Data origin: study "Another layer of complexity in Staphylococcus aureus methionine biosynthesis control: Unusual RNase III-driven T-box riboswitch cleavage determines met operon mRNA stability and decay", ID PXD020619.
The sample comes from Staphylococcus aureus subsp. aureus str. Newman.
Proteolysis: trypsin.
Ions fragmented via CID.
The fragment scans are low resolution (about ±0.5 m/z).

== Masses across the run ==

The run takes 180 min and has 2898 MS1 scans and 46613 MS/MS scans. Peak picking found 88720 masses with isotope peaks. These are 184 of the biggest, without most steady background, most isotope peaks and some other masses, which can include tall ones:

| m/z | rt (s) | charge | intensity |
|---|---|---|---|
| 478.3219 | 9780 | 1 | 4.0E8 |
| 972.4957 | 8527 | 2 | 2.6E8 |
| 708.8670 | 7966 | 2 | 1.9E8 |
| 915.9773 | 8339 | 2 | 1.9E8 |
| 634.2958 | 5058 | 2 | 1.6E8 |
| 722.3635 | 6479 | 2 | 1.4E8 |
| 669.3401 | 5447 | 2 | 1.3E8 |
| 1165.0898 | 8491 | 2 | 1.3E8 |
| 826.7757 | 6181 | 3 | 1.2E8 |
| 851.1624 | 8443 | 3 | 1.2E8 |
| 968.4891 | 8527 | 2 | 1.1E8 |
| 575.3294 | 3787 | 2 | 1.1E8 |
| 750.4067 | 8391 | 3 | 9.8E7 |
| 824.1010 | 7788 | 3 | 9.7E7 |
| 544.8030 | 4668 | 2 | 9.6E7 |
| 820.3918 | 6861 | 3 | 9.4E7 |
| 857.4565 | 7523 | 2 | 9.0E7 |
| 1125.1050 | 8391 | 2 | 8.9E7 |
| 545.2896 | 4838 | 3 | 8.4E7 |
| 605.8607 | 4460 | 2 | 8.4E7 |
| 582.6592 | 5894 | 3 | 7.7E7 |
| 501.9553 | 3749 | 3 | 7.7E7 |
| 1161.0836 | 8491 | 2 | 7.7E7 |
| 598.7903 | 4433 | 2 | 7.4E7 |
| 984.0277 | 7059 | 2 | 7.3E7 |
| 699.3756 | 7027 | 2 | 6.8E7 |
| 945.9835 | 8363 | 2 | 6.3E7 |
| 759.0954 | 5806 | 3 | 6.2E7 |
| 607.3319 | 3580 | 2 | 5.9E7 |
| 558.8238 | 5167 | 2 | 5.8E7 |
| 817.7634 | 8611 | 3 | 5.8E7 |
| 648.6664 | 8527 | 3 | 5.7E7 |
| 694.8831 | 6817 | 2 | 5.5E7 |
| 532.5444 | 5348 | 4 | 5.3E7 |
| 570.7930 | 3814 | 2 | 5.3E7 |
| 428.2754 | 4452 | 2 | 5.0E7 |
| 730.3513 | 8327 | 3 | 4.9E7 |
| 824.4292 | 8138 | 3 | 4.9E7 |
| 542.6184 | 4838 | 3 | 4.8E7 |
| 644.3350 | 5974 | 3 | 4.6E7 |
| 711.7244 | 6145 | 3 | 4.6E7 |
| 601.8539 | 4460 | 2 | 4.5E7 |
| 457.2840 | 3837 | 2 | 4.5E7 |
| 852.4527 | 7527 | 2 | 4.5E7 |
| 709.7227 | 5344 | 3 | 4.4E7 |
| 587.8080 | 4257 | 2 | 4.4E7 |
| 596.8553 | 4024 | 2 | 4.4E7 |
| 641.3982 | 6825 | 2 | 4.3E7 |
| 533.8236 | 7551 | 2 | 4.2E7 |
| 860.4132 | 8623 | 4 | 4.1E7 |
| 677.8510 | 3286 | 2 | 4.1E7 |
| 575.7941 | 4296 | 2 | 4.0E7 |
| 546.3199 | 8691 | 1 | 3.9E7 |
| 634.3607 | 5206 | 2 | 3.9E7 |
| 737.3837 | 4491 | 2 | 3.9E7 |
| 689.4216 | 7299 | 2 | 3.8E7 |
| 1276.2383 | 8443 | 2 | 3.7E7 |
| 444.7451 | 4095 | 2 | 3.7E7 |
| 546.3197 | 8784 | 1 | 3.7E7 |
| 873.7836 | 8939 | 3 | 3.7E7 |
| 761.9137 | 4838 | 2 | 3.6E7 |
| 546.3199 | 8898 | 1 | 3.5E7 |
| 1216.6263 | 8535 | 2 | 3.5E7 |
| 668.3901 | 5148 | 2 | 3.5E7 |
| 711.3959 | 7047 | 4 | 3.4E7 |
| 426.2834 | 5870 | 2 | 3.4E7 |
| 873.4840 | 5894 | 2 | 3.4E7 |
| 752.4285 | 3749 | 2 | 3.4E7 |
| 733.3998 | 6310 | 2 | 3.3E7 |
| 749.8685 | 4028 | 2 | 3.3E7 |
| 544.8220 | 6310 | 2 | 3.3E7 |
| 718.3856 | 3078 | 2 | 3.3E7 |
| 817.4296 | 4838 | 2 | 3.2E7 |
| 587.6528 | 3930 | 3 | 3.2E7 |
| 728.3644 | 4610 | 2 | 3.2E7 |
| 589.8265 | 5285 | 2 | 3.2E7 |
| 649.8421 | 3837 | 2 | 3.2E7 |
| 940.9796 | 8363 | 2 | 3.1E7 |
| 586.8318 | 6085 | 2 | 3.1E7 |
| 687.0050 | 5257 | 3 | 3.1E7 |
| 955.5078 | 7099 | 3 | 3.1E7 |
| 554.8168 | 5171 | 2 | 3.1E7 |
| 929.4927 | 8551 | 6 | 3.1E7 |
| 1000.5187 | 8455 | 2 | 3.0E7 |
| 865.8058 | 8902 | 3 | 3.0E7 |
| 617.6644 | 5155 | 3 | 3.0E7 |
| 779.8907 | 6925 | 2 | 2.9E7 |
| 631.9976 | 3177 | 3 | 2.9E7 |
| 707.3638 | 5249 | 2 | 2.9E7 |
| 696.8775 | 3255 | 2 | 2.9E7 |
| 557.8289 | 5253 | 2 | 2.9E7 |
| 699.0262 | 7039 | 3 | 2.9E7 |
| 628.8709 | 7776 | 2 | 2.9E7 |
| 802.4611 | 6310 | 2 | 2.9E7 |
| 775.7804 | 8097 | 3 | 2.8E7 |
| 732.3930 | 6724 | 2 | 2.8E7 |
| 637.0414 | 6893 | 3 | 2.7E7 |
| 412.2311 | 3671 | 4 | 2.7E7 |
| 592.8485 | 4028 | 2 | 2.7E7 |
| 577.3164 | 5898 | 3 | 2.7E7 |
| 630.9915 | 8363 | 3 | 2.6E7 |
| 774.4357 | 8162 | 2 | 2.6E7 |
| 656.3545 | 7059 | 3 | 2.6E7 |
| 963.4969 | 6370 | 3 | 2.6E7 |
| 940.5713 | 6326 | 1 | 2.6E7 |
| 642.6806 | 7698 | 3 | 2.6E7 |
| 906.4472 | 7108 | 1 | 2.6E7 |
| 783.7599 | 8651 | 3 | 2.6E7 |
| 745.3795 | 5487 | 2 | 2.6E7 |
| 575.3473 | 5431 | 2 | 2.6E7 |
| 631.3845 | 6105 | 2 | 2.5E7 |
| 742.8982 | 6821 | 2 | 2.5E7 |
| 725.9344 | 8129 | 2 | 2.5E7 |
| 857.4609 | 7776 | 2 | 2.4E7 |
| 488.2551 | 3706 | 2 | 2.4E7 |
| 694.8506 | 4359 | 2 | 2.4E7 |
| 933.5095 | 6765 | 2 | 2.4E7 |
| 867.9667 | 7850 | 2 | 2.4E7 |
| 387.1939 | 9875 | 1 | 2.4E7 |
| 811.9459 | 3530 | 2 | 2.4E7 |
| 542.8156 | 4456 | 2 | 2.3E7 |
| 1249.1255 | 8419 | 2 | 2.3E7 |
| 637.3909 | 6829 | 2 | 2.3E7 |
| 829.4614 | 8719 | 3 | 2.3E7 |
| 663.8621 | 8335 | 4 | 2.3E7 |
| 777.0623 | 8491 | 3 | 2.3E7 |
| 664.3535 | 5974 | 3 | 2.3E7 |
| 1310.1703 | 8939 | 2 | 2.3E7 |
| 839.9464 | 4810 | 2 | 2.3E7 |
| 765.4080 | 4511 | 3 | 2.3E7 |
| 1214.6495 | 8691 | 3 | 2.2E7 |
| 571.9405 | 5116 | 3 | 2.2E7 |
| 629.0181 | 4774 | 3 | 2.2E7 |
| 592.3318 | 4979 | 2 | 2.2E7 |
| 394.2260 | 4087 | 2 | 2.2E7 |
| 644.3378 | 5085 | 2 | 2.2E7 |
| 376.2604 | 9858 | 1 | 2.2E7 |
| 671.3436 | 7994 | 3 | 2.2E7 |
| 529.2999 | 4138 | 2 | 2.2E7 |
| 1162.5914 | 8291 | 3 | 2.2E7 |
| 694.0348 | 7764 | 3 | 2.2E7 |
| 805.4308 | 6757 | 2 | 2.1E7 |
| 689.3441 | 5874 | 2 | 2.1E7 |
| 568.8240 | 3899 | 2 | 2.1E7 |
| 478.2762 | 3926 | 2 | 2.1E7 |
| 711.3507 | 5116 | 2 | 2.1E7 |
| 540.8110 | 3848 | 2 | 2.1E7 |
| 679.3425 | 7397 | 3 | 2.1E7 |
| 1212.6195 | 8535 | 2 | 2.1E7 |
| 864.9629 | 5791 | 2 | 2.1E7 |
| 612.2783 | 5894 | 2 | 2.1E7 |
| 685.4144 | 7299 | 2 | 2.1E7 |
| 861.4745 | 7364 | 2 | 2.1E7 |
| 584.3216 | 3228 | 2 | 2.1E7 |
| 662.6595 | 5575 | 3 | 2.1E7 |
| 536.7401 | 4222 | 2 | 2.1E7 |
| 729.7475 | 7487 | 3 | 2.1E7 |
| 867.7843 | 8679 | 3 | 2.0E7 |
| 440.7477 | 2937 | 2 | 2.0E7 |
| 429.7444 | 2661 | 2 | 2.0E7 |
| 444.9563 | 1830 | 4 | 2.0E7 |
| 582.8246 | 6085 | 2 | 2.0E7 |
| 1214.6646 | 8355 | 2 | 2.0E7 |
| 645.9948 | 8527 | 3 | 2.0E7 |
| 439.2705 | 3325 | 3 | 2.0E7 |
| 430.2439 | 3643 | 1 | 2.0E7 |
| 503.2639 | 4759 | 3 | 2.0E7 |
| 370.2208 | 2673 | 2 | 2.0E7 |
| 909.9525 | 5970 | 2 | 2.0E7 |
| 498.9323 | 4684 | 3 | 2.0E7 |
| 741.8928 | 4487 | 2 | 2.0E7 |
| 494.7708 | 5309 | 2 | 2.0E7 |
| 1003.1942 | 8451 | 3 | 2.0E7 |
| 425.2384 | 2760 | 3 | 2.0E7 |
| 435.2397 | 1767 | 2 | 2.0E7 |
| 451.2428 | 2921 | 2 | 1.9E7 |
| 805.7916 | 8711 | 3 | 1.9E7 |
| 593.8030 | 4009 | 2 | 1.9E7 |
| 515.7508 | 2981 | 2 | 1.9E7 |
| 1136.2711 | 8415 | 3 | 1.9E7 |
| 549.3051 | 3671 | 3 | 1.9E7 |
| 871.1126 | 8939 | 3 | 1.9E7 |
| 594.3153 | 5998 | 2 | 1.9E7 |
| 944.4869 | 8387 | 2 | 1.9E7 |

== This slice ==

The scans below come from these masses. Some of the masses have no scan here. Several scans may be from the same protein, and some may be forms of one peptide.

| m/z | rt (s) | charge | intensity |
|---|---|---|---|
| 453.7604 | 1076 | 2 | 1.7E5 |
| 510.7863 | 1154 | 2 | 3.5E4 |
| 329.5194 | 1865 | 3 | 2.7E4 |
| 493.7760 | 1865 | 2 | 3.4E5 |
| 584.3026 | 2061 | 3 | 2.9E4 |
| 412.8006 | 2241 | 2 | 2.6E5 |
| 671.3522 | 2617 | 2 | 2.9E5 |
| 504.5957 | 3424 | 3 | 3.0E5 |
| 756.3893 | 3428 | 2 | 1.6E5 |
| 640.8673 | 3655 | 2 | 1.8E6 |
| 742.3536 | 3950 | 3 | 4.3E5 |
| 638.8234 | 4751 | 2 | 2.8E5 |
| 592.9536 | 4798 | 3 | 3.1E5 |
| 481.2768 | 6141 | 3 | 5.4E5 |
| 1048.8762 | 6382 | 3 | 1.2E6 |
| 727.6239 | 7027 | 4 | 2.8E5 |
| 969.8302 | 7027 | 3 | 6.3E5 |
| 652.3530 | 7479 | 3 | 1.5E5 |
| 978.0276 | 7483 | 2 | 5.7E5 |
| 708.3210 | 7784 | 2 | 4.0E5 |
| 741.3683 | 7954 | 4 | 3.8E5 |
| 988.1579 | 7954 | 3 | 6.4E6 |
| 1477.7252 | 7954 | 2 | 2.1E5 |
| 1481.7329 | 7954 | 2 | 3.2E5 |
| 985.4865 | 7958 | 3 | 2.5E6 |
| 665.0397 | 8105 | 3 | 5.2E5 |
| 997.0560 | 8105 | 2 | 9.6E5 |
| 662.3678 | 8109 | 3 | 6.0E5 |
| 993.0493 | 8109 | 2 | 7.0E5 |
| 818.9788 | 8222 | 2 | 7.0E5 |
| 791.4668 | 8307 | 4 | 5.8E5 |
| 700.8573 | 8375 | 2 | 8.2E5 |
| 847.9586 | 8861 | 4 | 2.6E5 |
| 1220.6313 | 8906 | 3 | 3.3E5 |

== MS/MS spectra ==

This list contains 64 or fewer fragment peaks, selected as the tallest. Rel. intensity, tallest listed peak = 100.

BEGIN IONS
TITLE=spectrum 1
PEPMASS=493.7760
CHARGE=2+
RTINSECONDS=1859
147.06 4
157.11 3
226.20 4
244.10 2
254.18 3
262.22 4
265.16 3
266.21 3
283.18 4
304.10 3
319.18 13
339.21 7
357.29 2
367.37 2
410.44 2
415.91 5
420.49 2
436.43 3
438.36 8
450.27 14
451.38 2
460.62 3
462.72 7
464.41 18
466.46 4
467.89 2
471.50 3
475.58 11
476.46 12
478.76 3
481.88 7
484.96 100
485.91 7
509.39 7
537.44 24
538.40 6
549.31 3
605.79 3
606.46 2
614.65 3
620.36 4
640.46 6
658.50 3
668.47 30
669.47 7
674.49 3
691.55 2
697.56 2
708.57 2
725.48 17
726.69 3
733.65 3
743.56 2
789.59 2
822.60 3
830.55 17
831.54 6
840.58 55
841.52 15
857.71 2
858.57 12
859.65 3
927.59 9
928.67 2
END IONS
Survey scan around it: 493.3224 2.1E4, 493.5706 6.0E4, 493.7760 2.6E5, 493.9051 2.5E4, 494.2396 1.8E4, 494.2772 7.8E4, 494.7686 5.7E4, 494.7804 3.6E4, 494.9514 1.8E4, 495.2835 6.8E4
Top candidate: RPLAVMGDK
Chance of being right: 0.99
Explained peaks: 226.20 a(2) | 254.18 b(2) | 262.22 y(2) | 319.18 y(3) | 367.37 b(3) | 438.36 b(4) | 450.27 y(4) | 451.38 y(4) 13C | 484.96 parent-H2O^2+ | 509.39 a(5) | 537.44 b(5) | 538.40 b(5) 13C | 549.31 y(5) | 620.36 y(6) | 640.46 a(6) | 668.47 b(6) | 669.47 b(6) 13C | 725.48 b(7) | 830.55 y(8) | 831.54 y(8) 13C | 840.58 b(8) | 841.52 b(8) 13C

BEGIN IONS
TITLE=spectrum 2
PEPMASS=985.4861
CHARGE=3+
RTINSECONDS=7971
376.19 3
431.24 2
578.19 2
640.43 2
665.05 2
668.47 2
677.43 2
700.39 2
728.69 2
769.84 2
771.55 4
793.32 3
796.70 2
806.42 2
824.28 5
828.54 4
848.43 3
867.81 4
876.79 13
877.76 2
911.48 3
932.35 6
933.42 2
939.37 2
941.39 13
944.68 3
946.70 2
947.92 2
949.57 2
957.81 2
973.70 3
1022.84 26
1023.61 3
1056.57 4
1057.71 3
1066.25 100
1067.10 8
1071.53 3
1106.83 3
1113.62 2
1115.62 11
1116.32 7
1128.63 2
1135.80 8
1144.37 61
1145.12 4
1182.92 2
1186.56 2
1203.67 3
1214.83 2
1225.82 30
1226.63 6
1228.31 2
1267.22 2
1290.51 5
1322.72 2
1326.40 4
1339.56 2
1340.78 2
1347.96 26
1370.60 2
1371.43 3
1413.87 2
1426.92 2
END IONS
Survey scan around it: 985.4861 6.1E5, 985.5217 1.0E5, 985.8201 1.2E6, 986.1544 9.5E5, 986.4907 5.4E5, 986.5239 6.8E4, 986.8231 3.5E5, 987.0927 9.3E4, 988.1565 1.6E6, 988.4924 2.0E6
Top candidate: FLDEYGVSYEPIDIVQHTPTINEFK
Chance of being right: 0.99
Explained peaks: 376.19 b(3) | 668.47 b(5) | 771.55 y(13)^2+ | 824.28 b(7) | 848.43 y(7) | 876.79 y(15)^2+ | 911.48 b(8) | 941.39 y(16)^2+ | 1022.84 y(17)^2+ | 1066.25 y(18)^2+ | 1115.62 y(19)^2+ | 1144.37 y(20)^2+ | 1203.67 b(10) | 1225.82 y(21)^2+ | 1347.96 y(23)^2+

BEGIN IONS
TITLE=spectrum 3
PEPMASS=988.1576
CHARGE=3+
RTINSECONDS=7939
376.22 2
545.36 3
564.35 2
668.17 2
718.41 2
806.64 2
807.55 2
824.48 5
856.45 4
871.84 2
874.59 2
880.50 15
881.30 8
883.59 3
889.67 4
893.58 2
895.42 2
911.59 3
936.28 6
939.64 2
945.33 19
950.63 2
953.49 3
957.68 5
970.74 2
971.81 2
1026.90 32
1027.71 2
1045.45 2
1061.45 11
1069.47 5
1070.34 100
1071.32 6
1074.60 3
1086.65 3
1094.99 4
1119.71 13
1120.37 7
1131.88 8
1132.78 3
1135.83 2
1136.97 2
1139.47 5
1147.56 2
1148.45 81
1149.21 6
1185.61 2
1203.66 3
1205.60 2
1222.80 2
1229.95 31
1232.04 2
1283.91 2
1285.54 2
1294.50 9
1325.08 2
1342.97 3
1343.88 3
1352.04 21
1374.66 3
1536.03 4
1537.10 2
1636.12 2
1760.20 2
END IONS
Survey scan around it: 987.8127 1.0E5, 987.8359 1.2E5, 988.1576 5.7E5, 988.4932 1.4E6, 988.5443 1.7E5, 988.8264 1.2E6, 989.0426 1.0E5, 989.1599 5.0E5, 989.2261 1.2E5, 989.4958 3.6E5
Relative to scan 2, this peptide measures about 8.01 Da heavier. Recurring here: that scan's b(3), b(7), b(8) and b(10). Shifted by that mass, divided by the ion's charge: scan 2's y(7) to 856.45, y(15)^2+ to 880.50, y(16)^2+ to 945.33, y(17)^2+ to 1026.90, y(18)^2+ to 1070.34.
Top candidate: FLDEYGVSYEPIDIVQHTPTINEFK[Label:13C(6)15N(2)]
Chance of being right: 0.99
Explained peaks: 376.22 b(3) | 545.36 y(4) | 824.48 b(7) | 856.45 y(7) | 880.50 y(15)^2+ | 883.59 a(8) | 911.59 b(8) | 936.28 y(16)-H2O^2+ | 945.33 y(16)^2+ | 957.68 y(8) | 1026.90 y(17)^2+ | 1061.45 y(18)-H2O^2+ or y(18)-NH3^2+ | 1070.34 y(18)^2+ | 1074.60 b(9) | 1119.71 y(19)^2+ | 1148.45 y(20)^2+ | 1203.66 b(10) | 1229.95 y(21)^2+ | 1294.50 y(22)^2+ | 1342.97 y(23)-H2O^2+ | 1352.04 y(23)^2+

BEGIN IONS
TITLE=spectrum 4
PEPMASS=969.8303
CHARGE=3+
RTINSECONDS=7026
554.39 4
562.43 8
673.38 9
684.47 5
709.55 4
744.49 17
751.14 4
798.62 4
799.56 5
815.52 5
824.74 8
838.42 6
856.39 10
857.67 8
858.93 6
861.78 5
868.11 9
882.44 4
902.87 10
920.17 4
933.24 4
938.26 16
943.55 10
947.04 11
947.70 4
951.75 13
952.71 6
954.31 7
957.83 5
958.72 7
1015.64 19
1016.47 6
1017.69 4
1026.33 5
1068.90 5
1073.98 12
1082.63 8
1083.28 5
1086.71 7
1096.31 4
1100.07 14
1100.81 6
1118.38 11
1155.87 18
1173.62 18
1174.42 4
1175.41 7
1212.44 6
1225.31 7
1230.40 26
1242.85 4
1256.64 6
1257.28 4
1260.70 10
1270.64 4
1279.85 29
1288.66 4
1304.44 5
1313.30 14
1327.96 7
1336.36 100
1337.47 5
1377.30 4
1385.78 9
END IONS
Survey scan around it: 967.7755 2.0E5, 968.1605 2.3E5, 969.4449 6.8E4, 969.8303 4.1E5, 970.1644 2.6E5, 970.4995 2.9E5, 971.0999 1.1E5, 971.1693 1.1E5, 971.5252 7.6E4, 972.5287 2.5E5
Top candidate: HVLVIFPHPDDETFSSAGTLANYIQK[Label:13C(6)15N(2)]
Chance of being right: 0.99
Explained peaks: 562.43 b(5) | 673.38 y(5) | 709.55 b(6) | 744.49 y(6) | 857.67 y(7) | 868.11 b(15)^2+ or y(16)-H2O^2+ | 938.26 b(17)-H2O^2+ | 943.55 b(8) | 947.04 b(17)^2+ | 958.72 y(8) | 1015.64 y(9) | 1016.47 y(9) 13C | 1082.63 b(20)^2+ | 1086.71 y(10) | 1100.07 y(20)^2+ | 1118.38 b(21)^2+ | 1173.62 y(11) or y(21)^2+ | 1230.40 y(22)^2+ | 1256.64 b(23)^2+ | 1260.70 y(12) | 1279.85 y(23)^2+ | 1313.30 b(24)^2+ | 1336.36 y(24)^2+ | 1385.78 y(25)^2+

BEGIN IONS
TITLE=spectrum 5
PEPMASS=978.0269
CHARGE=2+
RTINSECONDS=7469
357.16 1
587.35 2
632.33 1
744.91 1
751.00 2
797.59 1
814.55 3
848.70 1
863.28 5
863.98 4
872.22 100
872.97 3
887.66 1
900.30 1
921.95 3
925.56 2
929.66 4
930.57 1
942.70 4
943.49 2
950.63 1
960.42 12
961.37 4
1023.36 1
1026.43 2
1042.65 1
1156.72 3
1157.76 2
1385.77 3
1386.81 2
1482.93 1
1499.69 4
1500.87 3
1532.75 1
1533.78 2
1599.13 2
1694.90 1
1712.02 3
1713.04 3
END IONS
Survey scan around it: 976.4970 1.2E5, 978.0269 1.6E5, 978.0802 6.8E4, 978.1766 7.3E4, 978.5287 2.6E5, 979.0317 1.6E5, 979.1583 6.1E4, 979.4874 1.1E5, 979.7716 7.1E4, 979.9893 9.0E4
Top candidate: IVPLFNDNIDTDQIIPK
Chance of being right: 0.99
Explained peaks: 814.55 y(7) | 863.28 y(15)-H2O^2+ | 872.22 y(15)^2+ | 929.66 y(8) | 930.57 y(8) 13C | 1156.72 y(10) | 1157.76 y(10) 13C | 1385.77 y(12) | 1386.81 y(12) 13C | 1712.02 b(15) | 1713.04 b(15) 13C

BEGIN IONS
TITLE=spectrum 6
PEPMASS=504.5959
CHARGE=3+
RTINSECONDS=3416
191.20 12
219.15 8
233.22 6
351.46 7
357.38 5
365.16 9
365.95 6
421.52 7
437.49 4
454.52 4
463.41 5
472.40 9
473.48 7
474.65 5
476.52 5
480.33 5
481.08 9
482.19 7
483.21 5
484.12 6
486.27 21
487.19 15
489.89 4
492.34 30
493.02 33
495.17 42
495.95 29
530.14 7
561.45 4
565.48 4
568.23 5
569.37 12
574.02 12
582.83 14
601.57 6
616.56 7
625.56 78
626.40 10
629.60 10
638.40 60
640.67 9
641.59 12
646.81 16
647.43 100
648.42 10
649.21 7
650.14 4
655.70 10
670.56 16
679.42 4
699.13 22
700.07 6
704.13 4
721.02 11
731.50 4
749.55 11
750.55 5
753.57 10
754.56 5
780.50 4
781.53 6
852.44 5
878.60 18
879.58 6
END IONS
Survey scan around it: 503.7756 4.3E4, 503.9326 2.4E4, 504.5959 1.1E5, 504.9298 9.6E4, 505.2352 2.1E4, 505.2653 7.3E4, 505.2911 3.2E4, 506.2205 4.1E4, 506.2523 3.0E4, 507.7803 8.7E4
Top candidate: AFEAHASQTGPFLK[Label:13C(6)15N(2)]
Chance of being right: 0.99
Explained peaks: 191.20 a(2) | 219.15 b(2) | 472.40 b(9)^2+ | 481.08 y(13)^3+ | 569.37 y(5) | 574.02 y(11)-H2O^2+ | 582.83 y(11)^2+ | 638.40 y(12)-H2O^2+ | 647.43 y(12)^2+ | 670.56 y(6) or b(13)-H2O^2+ | 679.42 b(13)^2+ | 721.02 y(13)^2+

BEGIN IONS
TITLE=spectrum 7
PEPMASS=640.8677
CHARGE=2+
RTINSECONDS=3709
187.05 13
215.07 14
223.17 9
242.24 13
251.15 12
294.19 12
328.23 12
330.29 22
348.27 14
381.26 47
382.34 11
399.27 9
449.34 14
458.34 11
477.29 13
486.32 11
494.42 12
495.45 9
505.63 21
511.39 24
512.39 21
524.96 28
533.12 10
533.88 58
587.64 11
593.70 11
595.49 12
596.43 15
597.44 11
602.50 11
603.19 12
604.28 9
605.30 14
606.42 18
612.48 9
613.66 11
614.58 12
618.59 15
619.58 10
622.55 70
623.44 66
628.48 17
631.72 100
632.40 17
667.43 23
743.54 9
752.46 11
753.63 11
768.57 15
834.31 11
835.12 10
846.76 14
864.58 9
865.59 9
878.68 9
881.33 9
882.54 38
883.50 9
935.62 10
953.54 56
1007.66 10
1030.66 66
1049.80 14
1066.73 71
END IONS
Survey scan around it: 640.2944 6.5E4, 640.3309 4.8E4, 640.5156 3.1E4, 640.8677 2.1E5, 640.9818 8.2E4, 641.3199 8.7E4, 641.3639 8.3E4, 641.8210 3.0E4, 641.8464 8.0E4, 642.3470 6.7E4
Top candidate: TIIANTGVEINK[Label:13C(6)15N(2)]
Chance of being right: 0.99
Explained peaks: 215.07 b(2) | 328.23 b(3) | 381.26 b(4)-H2O | 382.34 y(3) | 399.27 b(4) | 477.29 y(9)^2+ | 511.39 y(4) | 533.88 y(10)^2+ | 596.43 b(6)-H2O | 631.72 parent-H2O^2+ | 667.43 y(6) | 752.46 b(8)-H2O | 768.57 y(7) | 864.58 y(8)-H2O | 882.54 y(8) | 883.50 y(8) 13C | 935.62 y(9)-H2O | 953.54 y(9) | 1066.73 y(10)

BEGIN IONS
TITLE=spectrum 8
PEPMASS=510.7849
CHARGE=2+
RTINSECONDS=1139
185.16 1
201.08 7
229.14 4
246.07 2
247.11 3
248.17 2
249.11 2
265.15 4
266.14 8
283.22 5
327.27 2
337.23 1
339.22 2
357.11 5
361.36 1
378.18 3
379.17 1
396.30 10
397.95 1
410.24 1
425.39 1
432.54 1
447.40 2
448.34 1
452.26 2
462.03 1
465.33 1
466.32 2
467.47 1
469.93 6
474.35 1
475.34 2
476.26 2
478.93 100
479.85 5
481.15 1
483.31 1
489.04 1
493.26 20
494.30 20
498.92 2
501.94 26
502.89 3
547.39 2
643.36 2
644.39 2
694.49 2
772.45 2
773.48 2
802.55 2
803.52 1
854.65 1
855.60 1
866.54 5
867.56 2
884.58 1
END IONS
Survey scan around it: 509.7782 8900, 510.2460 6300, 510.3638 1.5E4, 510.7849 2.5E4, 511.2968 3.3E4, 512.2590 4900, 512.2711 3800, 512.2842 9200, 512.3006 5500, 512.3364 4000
Top candidate: R[Label:13C(6)15N(4)]PLAVM[Oxidation]GDK[Label:13C(6)15N(2)]
Chance of being right: 0.99
Explained peaks: 247.11 b(2)-NH3 | 501.94 parent-H2O^2+ | 547.39 b(5) | 866.54 b(8) | 867.56 b(8) 13C

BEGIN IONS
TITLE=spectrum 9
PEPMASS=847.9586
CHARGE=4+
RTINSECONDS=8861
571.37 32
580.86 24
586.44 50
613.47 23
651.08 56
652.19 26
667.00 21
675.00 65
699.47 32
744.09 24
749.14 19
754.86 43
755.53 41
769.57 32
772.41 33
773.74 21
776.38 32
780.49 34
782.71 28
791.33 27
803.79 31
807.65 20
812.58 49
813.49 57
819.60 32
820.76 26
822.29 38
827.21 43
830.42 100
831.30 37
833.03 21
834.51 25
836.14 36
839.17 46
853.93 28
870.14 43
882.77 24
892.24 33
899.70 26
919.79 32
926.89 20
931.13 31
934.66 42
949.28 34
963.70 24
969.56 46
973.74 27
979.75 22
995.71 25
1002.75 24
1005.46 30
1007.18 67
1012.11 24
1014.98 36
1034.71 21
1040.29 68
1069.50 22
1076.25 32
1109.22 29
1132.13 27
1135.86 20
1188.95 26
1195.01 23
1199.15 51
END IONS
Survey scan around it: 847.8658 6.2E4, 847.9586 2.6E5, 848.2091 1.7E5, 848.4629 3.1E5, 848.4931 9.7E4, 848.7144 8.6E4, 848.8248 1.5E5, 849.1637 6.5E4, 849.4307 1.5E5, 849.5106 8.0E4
Top candidate: GVGGHAAK[Label:13C(6)15N(2)]PEQC[Carbamidomethyl]NDPVIVLAQLINSIQSIVSR[Label:13C(6)15N(4)]
Chance of being right: 0.90
Explained peaks: 571.37 y(5) | 613.47 b(18)^3+ | 699.47 y(6) | 812.58 y(7) | 813.49 b(16)^2+ | 870.14 b(17)^2+ | 882.77 y(16)^2+ | 899.70 y(8) | 919.79 b(18)^2+ | 1002.75 b(20)-H2O^2+ | 1132.13 b(22)^2+ | 1188.95 b(23)^2+

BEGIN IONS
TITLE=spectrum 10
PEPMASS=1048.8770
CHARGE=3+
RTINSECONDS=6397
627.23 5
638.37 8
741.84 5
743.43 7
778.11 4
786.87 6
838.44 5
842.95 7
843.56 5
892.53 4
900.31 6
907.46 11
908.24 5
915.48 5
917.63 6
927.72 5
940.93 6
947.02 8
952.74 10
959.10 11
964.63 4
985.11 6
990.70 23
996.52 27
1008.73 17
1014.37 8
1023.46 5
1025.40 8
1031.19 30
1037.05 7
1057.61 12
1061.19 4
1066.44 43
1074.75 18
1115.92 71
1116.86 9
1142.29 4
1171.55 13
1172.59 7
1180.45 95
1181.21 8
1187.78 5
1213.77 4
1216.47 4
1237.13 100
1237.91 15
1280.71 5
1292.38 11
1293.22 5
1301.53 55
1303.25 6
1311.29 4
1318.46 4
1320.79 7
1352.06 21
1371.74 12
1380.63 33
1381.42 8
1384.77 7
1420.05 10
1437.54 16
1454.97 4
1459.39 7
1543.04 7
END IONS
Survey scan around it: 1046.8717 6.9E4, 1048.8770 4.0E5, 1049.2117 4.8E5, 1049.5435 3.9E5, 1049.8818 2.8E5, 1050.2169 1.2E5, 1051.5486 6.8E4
Top candidate: ASLNGTELEVDTTEIQNAALPNNK[Label:13C(6)15N(2)]VESLR[Label:13C(6)15N(4)]
Chance of being right: 0.90
Explained peaks: 907.46 y(16)^2+ | 915.48 b(9) | 996.52 b(10)-H2O or y(27)^3+ | 1008.73 y(18)^2+ | 1014.37 b(10) | 1025.40 y(28)^3+ | 1057.61 y(9)-NH3 or y(19)-NH3^2+ | 1066.44 y(19)^2+ | 1074.75 y(9) | 1115.92 y(20)^2+ | 1180.45 y(21)^2+ | 1187.78 y(10) | 1237.13 y(22)^2+ | 1292.38 y(23)-H2O^2+ | 1301.53 y(23)^2+ | 1352.06 y(24)^2+ | 1380.63 b(26)^2+ or y(25)^2+ | 1437.54 y(26)^2+

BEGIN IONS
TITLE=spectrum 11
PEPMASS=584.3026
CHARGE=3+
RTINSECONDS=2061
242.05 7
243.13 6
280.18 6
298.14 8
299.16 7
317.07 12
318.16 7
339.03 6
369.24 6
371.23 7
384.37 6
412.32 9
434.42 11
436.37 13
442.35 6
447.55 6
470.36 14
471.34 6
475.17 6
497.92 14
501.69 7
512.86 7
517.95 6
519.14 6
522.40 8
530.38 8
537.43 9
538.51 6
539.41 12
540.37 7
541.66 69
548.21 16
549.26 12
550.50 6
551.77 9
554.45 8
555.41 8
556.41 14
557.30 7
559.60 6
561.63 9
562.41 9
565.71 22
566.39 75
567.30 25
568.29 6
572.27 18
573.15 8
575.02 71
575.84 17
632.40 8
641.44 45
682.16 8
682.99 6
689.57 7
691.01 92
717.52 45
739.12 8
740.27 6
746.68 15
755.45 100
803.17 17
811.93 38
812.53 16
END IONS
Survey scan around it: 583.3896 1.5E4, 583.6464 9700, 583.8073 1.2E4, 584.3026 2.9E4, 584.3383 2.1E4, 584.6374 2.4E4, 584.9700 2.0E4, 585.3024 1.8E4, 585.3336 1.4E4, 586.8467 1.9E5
Top candidate: KLEDADRLSNSDFLK
Chance of being right: 0.40
Alternative assignments: TTSVVDVTLNHNLDGR[Label:13C(6)15N(4)] [0.05]; other [0.55]
More than one peptide fits the precursor and some of the fragments.
Explained peaks under the best match: 371.23 b(3) | 522.40 y(4) | 541.66 y(14)^3+ | 572.27 b(10)^2+ | 691.01 y(12)^2+ | 746.68 b(13)^2+ or y(13)-H2O^2+ | 755.45 y(13)^2+ | 803.17 b(14)^2+ or y(14)-H2O^2+ | 811.93 y(14)^2+

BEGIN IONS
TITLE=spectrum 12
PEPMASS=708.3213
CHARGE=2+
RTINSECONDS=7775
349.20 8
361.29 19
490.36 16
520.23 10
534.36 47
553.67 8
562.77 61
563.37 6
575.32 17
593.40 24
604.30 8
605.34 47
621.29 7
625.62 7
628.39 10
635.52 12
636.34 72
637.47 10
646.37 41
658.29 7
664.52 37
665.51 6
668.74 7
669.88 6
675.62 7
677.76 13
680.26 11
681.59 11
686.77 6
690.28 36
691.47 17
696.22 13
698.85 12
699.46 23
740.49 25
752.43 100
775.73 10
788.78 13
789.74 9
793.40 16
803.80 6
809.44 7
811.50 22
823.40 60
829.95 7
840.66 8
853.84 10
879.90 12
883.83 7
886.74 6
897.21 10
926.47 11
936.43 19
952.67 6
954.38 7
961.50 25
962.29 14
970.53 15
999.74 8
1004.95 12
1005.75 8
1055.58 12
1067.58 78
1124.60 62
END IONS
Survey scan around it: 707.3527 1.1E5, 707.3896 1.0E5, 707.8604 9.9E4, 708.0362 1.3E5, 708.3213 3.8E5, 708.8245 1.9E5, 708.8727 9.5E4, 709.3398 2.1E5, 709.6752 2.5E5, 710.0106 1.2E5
Top candidate: SGFGPFAFDEWR
Chance of being right: 0.99
Explained peaks: 349.20 b(4) | 361.29 y(2) | 490.36 y(3) | 534.36 y(8)^2+ | 562.77 y(9)^2+ | 575.32 b(6)-H2O | 593.40 b(6) | 605.34 y(4) | 636.34 y(10)^2+ | 646.37 b(7)-H2O | 664.52 b(7) | 665.51 b(7) 13C | 699.46 parent-H2O^2+ | 752.43 y(5) | 793.40 b(8)-H2O | 811.50 b(8) | 823.40 y(6) | 926.47 b(9) | 970.53 y(7) | 1055.58 b(10) | 1067.58 y(8) | 1124.60 y(9)

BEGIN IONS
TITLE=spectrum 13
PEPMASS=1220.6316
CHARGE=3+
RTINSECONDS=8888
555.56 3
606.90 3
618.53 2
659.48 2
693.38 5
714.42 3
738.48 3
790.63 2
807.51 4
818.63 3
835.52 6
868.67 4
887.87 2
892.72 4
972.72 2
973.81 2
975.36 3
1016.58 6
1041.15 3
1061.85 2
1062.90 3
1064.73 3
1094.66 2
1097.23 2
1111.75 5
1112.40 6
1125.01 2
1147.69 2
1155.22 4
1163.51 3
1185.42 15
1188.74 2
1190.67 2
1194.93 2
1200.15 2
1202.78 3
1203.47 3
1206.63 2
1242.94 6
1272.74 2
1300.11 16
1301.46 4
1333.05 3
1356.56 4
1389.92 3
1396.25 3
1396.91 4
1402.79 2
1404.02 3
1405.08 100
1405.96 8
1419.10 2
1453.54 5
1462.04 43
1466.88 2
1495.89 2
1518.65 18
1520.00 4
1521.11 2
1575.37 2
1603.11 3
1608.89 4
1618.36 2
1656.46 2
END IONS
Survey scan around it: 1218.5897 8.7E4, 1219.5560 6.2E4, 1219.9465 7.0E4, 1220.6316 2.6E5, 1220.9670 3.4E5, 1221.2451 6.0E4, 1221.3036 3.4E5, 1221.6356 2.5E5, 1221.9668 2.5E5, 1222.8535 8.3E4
Top candidate: FSNYLLNPINDFPELFTDTLVNSISANK[Label:13C(6)15N(2)]DITK[Label:13C(6)15N(2)]
Chance of being right: 0.90
Explained peaks: 738.48 b(6) | 868.67 y(16)^2+ | 1111.75 y(20)^2+ | 1185.42 y(21)^2+ | 1188.74 y(11)-H2O | 1206.63 y(11) | 1242.94 y(22)^2+ | 1300.11 y(23)^2+ | 1405.08 y(25)^2+ | 1462.04 y(26)^2+ | 1518.65 y(27)^2+ or b(13)-NH3 | 1520.00 y(14) | 1521.11 y(14) 13C | 1656.46 y(29)^2+

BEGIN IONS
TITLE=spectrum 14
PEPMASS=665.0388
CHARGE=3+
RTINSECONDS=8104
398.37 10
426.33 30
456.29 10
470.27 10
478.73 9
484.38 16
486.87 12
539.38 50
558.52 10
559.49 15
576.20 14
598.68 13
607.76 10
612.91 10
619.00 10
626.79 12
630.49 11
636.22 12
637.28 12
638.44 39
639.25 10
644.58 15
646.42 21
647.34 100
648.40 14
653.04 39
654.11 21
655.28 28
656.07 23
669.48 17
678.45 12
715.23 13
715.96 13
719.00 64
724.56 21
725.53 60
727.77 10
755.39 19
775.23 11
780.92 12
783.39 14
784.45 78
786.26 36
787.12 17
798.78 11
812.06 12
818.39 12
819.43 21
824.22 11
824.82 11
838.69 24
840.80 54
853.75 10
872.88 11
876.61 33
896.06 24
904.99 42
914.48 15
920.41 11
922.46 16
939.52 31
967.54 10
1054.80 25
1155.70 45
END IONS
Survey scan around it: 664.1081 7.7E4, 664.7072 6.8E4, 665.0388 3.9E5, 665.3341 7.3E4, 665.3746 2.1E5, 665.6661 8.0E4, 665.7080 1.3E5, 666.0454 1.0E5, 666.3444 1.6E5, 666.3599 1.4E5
Top candidate: AIADINNQVSELSVLIASK[Label:13C(6)15N(2)]
Chance of being right: 0.99
Explained peaks: 426.33 y(4) | 456.29 a(5) | 470.27 b(9)^2+ | 484.38 b(5) or y(9)^2+ | 539.38 y(5) | 638.44 y(6) | 639.25 y(6) 13C | 678.45 b(13)^2+ | 719.00 b(14)-H2O^2+ | 725.53 y(7) | 755.39 y(14)^2+ | 784.45 b(15)^2+ | 812.06 y(15)^2+ | 838.69 y(8) | 840.80 b(16)^2+ | 876.61 b(17)^2+ | 904.99 y(17)^2+ | 939.52 b(9) | 1155.70 b(11)

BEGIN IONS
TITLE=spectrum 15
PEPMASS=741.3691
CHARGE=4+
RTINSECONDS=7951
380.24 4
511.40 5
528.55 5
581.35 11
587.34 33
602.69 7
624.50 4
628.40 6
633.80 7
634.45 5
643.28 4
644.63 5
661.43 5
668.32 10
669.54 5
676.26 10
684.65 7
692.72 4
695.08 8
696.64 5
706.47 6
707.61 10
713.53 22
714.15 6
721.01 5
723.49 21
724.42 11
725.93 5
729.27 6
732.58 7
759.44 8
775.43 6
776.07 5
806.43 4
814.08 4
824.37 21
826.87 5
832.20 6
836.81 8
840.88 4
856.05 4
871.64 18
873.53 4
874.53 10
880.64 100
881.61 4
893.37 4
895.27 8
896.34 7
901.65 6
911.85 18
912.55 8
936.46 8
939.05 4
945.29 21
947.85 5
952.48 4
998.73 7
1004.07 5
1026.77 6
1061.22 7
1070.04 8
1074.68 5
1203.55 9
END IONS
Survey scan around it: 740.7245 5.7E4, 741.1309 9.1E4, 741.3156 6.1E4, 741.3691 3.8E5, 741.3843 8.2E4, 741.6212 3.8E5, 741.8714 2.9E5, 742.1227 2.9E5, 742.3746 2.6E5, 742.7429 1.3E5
The same neutral mass as scan 3, at another charge and at about the same time. The peaks in common include that scan's b(7), b(10), y(15)^2+, y(16)^2+ and y(18)^2+.
Top candidate: FLDEYGVSYEPIDIVQHTPTINEFK[Label:13C(6)15N(2)]
Chance of being right: 0.99
Explained peaks: 380.24 y(6)^2+ | 587.34 y(15)^3+ | 668.32 b(5) | 707.61 b(12)^2+ | 759.44 y(6) | 775.43 y(13)^2+ | 806.43 b(7)-H2O | 824.37 b(7) | 880.64 y(15)^2+ | 945.29 y(16)^2+ | 1070.04 y(18)^2+ | 1203.55 b(10)

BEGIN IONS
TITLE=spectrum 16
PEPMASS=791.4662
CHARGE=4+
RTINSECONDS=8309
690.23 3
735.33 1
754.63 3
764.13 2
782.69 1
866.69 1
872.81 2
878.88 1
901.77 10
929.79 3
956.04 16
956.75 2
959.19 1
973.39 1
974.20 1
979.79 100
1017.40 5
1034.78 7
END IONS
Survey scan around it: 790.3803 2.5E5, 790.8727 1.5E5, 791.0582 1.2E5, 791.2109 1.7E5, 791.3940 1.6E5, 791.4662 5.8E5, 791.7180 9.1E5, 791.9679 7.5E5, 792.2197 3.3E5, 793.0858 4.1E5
Top candidate: LLAYSQLLGK[Label:13C(6)15N(2)]PITTELTAEALK[Label:13C(6)15N(2)]DIIQAPK[Label:13C(6)15N(2)]
Chance of being right: 0.90
Explained peaks: 690.23 y(19)^3+ | 901.77 y(25)^3+ | 929.79 y(17)^2+ | 956.04 y(26)^3+ | 979.79 y(27)^3+ | 1034.78 y(19)^2+

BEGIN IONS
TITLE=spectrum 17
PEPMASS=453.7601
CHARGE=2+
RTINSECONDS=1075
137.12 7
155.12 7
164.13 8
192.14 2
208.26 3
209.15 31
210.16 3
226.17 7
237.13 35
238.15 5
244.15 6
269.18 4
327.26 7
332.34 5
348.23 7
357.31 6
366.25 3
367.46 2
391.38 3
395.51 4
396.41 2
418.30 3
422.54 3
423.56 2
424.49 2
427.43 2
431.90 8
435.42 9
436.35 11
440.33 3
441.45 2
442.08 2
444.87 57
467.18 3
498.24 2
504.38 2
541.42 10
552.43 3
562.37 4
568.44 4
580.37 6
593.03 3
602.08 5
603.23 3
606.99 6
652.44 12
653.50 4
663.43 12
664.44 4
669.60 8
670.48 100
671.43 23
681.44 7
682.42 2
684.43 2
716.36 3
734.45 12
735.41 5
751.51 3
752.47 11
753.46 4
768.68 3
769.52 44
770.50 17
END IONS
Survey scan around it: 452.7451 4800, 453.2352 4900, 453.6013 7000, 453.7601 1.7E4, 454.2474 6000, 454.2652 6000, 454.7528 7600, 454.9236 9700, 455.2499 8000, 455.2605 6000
Top candidate: HVETLTAK[Label:13C(6)15N(2)]
Chance of being right: 0.99
Explained peaks: 137.12 y(1)-H2O | 155.12 y(1) | 209.15 a(2) | 226.17 y(2) | 237.13 b(2) | 327.26 y(3) | 348.23 b(3)-H2O | 366.25 b(3) | 440.33 y(4) | 444.87 parent-H2O^2+ | 541.42 y(5) | 562.37 b(5)-H2O | 580.37 b(5) | 652.44 y(6)-H2O | 663.43 b(6)-H2O | 664.44 b(6)-H2O 13C | 670.48 y(6) | 671.43 y(6) 13C | 681.44 b(6) | 682.42 b(6) 13C | 734.45 b(7)-H2O | 735.41 b(7)-H2O 13C | 751.51 y(7)-H2O | 752.47 b(7) | 753.46 b(7) 13C | 769.52 y(7) | 770.50 y(7) 13C

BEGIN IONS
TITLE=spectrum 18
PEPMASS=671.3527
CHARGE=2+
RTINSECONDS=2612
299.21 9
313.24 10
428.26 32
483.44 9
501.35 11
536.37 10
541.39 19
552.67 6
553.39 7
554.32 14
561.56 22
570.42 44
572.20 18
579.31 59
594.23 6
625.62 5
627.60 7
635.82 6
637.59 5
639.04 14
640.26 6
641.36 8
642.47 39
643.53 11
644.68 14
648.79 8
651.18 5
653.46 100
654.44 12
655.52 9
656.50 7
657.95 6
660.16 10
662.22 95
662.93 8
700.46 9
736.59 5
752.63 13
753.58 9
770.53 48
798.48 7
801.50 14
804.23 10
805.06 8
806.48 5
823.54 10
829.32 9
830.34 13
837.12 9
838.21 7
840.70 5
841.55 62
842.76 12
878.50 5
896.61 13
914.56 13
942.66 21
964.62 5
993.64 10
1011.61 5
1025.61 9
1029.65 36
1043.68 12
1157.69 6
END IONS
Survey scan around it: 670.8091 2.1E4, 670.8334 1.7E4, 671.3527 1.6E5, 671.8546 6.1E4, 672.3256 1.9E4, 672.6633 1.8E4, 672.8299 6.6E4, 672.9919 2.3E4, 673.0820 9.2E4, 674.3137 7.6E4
Top candidate: ALQSTAQTLENR[Label:13C(6)15N(4)]
Chance of being right: 0.99
Explained peaks: 299.21 y(2) | 313.24 b(3) | 428.26 y(3) | 483.44 b(5)-H2O | 501.35 b(5) | 541.39 y(4) | 554.32 b(6)-H2O | 570.42 y(10)-H2O^2+ | 579.31 y(10)^2+ | 642.47 y(5) | 643.53 y(5) 13C | 662.22 parent-H2O^2+ | 700.46 b(7) | 770.53 y(6) | 801.50 b(8) | 823.54 y(7)-H2O | 841.55 y(7) | 896.61 b(9)-H2O | 914.56 b(9) | 942.66 y(8) | 1011.61 y(9)-H2O | 1025.61 b(10)-H2O | 1029.65 y(9) | 1043.68 b(10)

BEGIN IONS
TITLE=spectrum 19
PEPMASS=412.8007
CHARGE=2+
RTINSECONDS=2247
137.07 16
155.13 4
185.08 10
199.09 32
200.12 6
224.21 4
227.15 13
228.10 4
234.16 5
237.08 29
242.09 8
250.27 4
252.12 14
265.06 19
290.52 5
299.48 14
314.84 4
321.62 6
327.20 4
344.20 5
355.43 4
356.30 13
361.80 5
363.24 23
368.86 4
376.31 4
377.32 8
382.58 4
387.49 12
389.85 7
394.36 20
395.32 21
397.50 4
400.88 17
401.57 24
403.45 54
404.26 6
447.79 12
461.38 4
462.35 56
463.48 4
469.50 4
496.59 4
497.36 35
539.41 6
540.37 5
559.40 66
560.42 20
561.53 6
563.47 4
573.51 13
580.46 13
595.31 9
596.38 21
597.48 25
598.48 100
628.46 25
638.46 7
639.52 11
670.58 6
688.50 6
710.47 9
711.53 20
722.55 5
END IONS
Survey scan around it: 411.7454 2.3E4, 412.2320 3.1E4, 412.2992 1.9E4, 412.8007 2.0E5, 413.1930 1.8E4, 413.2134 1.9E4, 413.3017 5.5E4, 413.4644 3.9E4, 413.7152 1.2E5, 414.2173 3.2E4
Top candidate: LK[Label:13C(6)15N(2)]ILPPK[Label:13C(6)15N(2)]
Chance of being right: 0.90
Alternative assignments: LIK[Label:13C(6)15N(2)]LPPK[Label:13C(6)15N(2)] [0.05]
The peaks leave doubt about the order of one residue pair.
Explained peaks under the best match: 137.07 y(1)-H2O | 155.13 y(1) | 234.16 y(2)-H2O | 250.27 b(2) | 252.12 y(2) | 356.30 y(6)^2+ | 363.24 b(3) | 403.45 parent-H2O^2+ | 462.35 y(4) | 463.48 y(4) 13C | 573.51 b(5) | 670.58 b(6) | 711.53 y(6)

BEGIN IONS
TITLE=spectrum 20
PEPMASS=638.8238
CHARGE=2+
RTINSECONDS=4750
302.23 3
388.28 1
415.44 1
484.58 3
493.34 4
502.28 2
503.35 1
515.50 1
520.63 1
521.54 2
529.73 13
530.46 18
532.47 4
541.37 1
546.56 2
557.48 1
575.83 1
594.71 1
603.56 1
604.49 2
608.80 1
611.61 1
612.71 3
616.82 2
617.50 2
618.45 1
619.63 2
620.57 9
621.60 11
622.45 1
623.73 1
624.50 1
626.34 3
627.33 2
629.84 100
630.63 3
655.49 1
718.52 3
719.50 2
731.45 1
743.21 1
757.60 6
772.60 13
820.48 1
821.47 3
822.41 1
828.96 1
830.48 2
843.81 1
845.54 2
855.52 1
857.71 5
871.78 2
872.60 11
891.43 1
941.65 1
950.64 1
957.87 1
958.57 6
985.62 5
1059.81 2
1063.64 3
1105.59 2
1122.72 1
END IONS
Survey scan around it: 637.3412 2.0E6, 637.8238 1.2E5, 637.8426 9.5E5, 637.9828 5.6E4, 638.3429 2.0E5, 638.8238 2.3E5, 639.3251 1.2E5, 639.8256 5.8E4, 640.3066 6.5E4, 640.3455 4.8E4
Top candidate: QYLDNNNLFK[Label:13C(6)15N(2)]
Chance of being right: 0.99
Explained peaks: 302.23 y(2) | 484.58 y(8)-H2O^2+ | 493.34 y(8)^2+ | 529.73 y(4) | 626.34 y(5)-NH3 | 629.84 parent-H2O^2+ | 757.60 y(6) | 872.60 y(7) | 958.57 b(8)-NH3 | 985.62 y(8) | 1105.59 b(9)-NH3

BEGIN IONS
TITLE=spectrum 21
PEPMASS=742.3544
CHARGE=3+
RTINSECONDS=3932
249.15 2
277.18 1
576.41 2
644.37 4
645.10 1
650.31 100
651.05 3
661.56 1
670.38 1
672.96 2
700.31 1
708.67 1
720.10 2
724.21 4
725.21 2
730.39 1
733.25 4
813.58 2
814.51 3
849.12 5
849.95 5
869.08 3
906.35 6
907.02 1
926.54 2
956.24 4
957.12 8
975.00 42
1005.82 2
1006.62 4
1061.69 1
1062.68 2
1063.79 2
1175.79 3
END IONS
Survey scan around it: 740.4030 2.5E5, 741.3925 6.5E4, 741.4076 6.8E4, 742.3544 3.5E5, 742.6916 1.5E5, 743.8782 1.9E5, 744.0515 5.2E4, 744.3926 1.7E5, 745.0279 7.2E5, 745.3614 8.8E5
Top candidate: YLPDGSDNPDFNPNK[Label:13C(6)15N(2)]PQYK[Label:13C(6)15N(2)]
Chance of being right: 0.60
Alternative assignments: other [0.40]
Explained peaks: 650.31 y(17)^3+ | 869.08 y(15)^2+ | 975.00 y(17)^2+

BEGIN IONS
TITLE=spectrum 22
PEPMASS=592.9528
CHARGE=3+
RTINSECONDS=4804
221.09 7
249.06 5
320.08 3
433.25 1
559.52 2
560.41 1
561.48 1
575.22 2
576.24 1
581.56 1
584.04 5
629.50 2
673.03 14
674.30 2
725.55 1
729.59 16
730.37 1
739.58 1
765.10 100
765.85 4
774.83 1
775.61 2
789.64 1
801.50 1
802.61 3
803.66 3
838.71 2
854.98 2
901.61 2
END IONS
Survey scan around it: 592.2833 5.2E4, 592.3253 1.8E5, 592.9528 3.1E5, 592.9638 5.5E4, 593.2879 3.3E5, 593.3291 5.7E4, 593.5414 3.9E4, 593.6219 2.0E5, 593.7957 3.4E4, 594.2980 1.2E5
Top candidate: [Gln->pyro-Glu]-QIESGAPVDVFMSANTK
Chance of being right: 0.60
Alternative assignments: other [0.40]
Explained peaks: 221.09 b(4)^2+ | 629.50 b(12)^2+ | 673.03 b(13)^2+ | 765.10 b(15)^2+ or b(8)

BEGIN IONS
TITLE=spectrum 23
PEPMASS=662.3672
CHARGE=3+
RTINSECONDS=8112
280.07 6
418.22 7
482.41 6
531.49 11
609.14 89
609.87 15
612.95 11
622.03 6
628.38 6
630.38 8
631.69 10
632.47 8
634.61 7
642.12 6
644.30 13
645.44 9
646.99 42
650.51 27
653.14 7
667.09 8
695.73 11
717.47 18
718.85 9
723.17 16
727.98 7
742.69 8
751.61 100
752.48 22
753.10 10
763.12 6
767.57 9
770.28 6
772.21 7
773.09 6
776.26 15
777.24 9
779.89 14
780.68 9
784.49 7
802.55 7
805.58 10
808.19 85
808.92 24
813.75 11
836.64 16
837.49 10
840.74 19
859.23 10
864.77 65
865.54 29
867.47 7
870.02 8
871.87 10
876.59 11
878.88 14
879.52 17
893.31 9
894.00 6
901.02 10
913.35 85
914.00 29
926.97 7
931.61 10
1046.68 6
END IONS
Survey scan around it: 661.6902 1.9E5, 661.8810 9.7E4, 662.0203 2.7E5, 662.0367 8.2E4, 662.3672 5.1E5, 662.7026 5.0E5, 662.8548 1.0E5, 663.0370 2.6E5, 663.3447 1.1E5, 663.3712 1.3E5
Compared with scan 14, the neutral mass is about 8.01 Da lighter. Shared peaks include scan 14's b(15)^2+ and b(17)^2+. Shifted by that mass, divided by the ion's charge: that scan's y(4) to 418.22, y(5) to 531.49, y(6) to 630.38, y(7) to 717.47, y(14)^2+ to 751.61.
Top candidate: AIADINNQVSELSVLIASK
Chance of being right: 0.99
Explained peaks: 418.22 y(4) | 531.49 y(5) | 630.38 y(6) | 717.47 y(7) | 727.98 b(14)^2+ | 751.61 y(14)^2+ | 784.49 b(15)^2+ | 808.19 y(15)^2+ | 876.59 b(17)^2+ | 901.02 y(17)^2+ | 1046.68 y(10)

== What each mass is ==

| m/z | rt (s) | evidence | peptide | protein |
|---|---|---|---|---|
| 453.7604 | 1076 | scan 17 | HVETLTAK[Label:13C(6)15N(2)] | murA2 |
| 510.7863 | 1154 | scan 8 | R[Label:13C(6)15N(4)]PLAVM[Oxidation]GDK[Label:13C(6)15N(2)] | Uncharacterized protein (A0A0H3KF92) |
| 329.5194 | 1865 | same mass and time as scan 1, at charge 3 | RPLAVMGDK | Uncharacterized protein (A0A0H3KF92) |
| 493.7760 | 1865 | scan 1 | RPLAVMGDK | Uncharacterized protein (A0A0H3KF92) |
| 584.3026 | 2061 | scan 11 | KLEDADRLSNSDFLK (only a guess) | - |
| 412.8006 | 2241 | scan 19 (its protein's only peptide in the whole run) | LK[Label:13C(6)15N(2)]ILPPK[Label:13C(6)15N(2)] | RNA-metabolising metallo-beta-lactamase (A0A4P7P589) (rests on one peptide) |
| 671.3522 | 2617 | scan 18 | ALQSTAQTLENR[Label:13C(6)15N(4)] | secDF |
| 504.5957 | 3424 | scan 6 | AFEAHASQTGPFLK[Label:13C(6)15N(2)] | Uncharacterized protein (A0A0H3KEM8) |
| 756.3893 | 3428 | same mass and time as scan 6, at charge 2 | AFEAHASQTGPFLK[Label:13C(6)15N(2)] | Uncharacterized protein (A0A0H3KEM8) |
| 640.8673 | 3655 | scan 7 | TIIANTGVEINK[Label:13C(6)15N(2)] | Uncharacterized protein (A0A0H3KF92) |
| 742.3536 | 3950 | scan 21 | YLPDGSDNPDFNPNK[Label:13C(6)15N(2)]PQYK[Label:13C(6)15N(2)] (uncertain) | leuD, if the peptide is right |
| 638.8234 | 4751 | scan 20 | QYLDNNNLFK[Label:13C(6)15N(2)] | modA |
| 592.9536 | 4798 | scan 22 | [Gln->pyro-Glu]-QIESGAPVDVFMSANTK (uncertain) | modA, if the peptide is right |
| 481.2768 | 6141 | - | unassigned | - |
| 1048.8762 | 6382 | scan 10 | ASLNGTELEVDTTEIQNAALPNNK[Label:13C(6)15N(2)]VESLR[Label:13C(6)15N(4)] | murA2 |
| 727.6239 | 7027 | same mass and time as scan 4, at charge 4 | HVLVIFPHPDDETFSSAGTLANYIQK[Label:13C(6)15N(2)] | Uncharacterized protein (A0A0H3KEM8) |
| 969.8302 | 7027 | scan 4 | HVLVIFPHPDDETFSSAGTLANYIQK[Label:13C(6)15N(2)] | Uncharacterized protein (A0A0H3KEM8) |
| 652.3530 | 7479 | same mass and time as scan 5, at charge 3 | IVPLFNDNIDTDQIIPK | leuD |
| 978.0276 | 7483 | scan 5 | IVPLFNDNIDTDQIIPK | leuD |
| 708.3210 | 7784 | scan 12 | SGFGPFAFDEWR | leuD |
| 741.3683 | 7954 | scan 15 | FLDEYGVSYEPIDIVQHTPTINEFK[Label:13C(6)15N(2)] | Uncharacterized protein (A0A0H3KF92) |
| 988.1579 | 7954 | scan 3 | FLDEYGVSYEPIDIVQHTPTINEFK[Label:13C(6)15N(2)] | Uncharacterized protein (A0A0H3KF92) |
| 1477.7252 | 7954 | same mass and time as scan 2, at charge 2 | FLDEYGVSYEPIDIVQHTPTINEFK | Uncharacterized protein (A0A0H3KF92) |
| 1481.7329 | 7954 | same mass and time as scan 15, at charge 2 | FLDEYGVSYEPIDIVQHTPTINEFK[Label:13C(6)15N(2)] | Uncharacterized protein (A0A0H3KF92) |
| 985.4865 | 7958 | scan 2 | FLDEYGVSYEPIDIVQHTPTINEFK | Uncharacterized protein (A0A0H3KF92) |
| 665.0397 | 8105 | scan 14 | AIADINNQVSELSVLIASK[Label:13C(6)15N(2)] | atpF |
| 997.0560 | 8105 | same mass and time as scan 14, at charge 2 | AIADINNQVSELSVLIASK[Label:13C(6)15N(2)] | atpF |
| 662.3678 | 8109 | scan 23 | AIADINNQVSELSVLIASK | atpF |
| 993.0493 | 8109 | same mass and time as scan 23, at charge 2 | AIADINNQVSELSVLIASK | atpF |
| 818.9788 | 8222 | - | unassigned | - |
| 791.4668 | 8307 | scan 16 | LLAYSQLLGK[Label:13C(6)15N(2)]PITTELTAEALK[Label:13C(6)15N(2)]DIIQAPK[Label:13C(6)15N(2)] | dnaA |
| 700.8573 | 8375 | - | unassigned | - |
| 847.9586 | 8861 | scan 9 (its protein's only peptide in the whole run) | GVGGHAAK[Label:13C(6)15N(2)]PEQC[Carbamidomethyl]NDPVIVLAQLINSIQSIVSR[Label:13C(6)15N(4)] | Peptidase M20/M25/M40 family protein (A0A0H3KA43) (rests on one peptide) |
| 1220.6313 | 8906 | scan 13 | FSNYLLNPINDFPELFTDTLVNSISANK[Label:13C(6)15N(2)]DITK[Label:13C(6)15N(2)] | esaA |

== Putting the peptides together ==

- Scans 1, 2, 3, 7, 8 and 15: 3 peptides of Uncharacterized protein (NWMN_0775, A0A0H3KF92). These scans cover residues 19-55 and 94-102 of its 118 residues.
- Scans 4 and 6: 2 peptides of Uncharacterized protein (NWMN_0530, A0A0H3KEM8). These scans cover residues 6-31 and 181-194 of its 221 residues.
- Scans 5 and 12: 2 peptides of 3-isopropylmalate dehydratase small subunit (leuD, A6QIQ6). These scans cover residues 14-30 and 39-50 of its 190 residues. Scan 21 may belong here too.
- Scans 10 and 17: 2 peptides of UDP-N-acetylglucosamine 1-carboxyvinyltransferase 2 (murA2, P65456). These scans cover residues 66-94 and 261-268 of its 419 residues.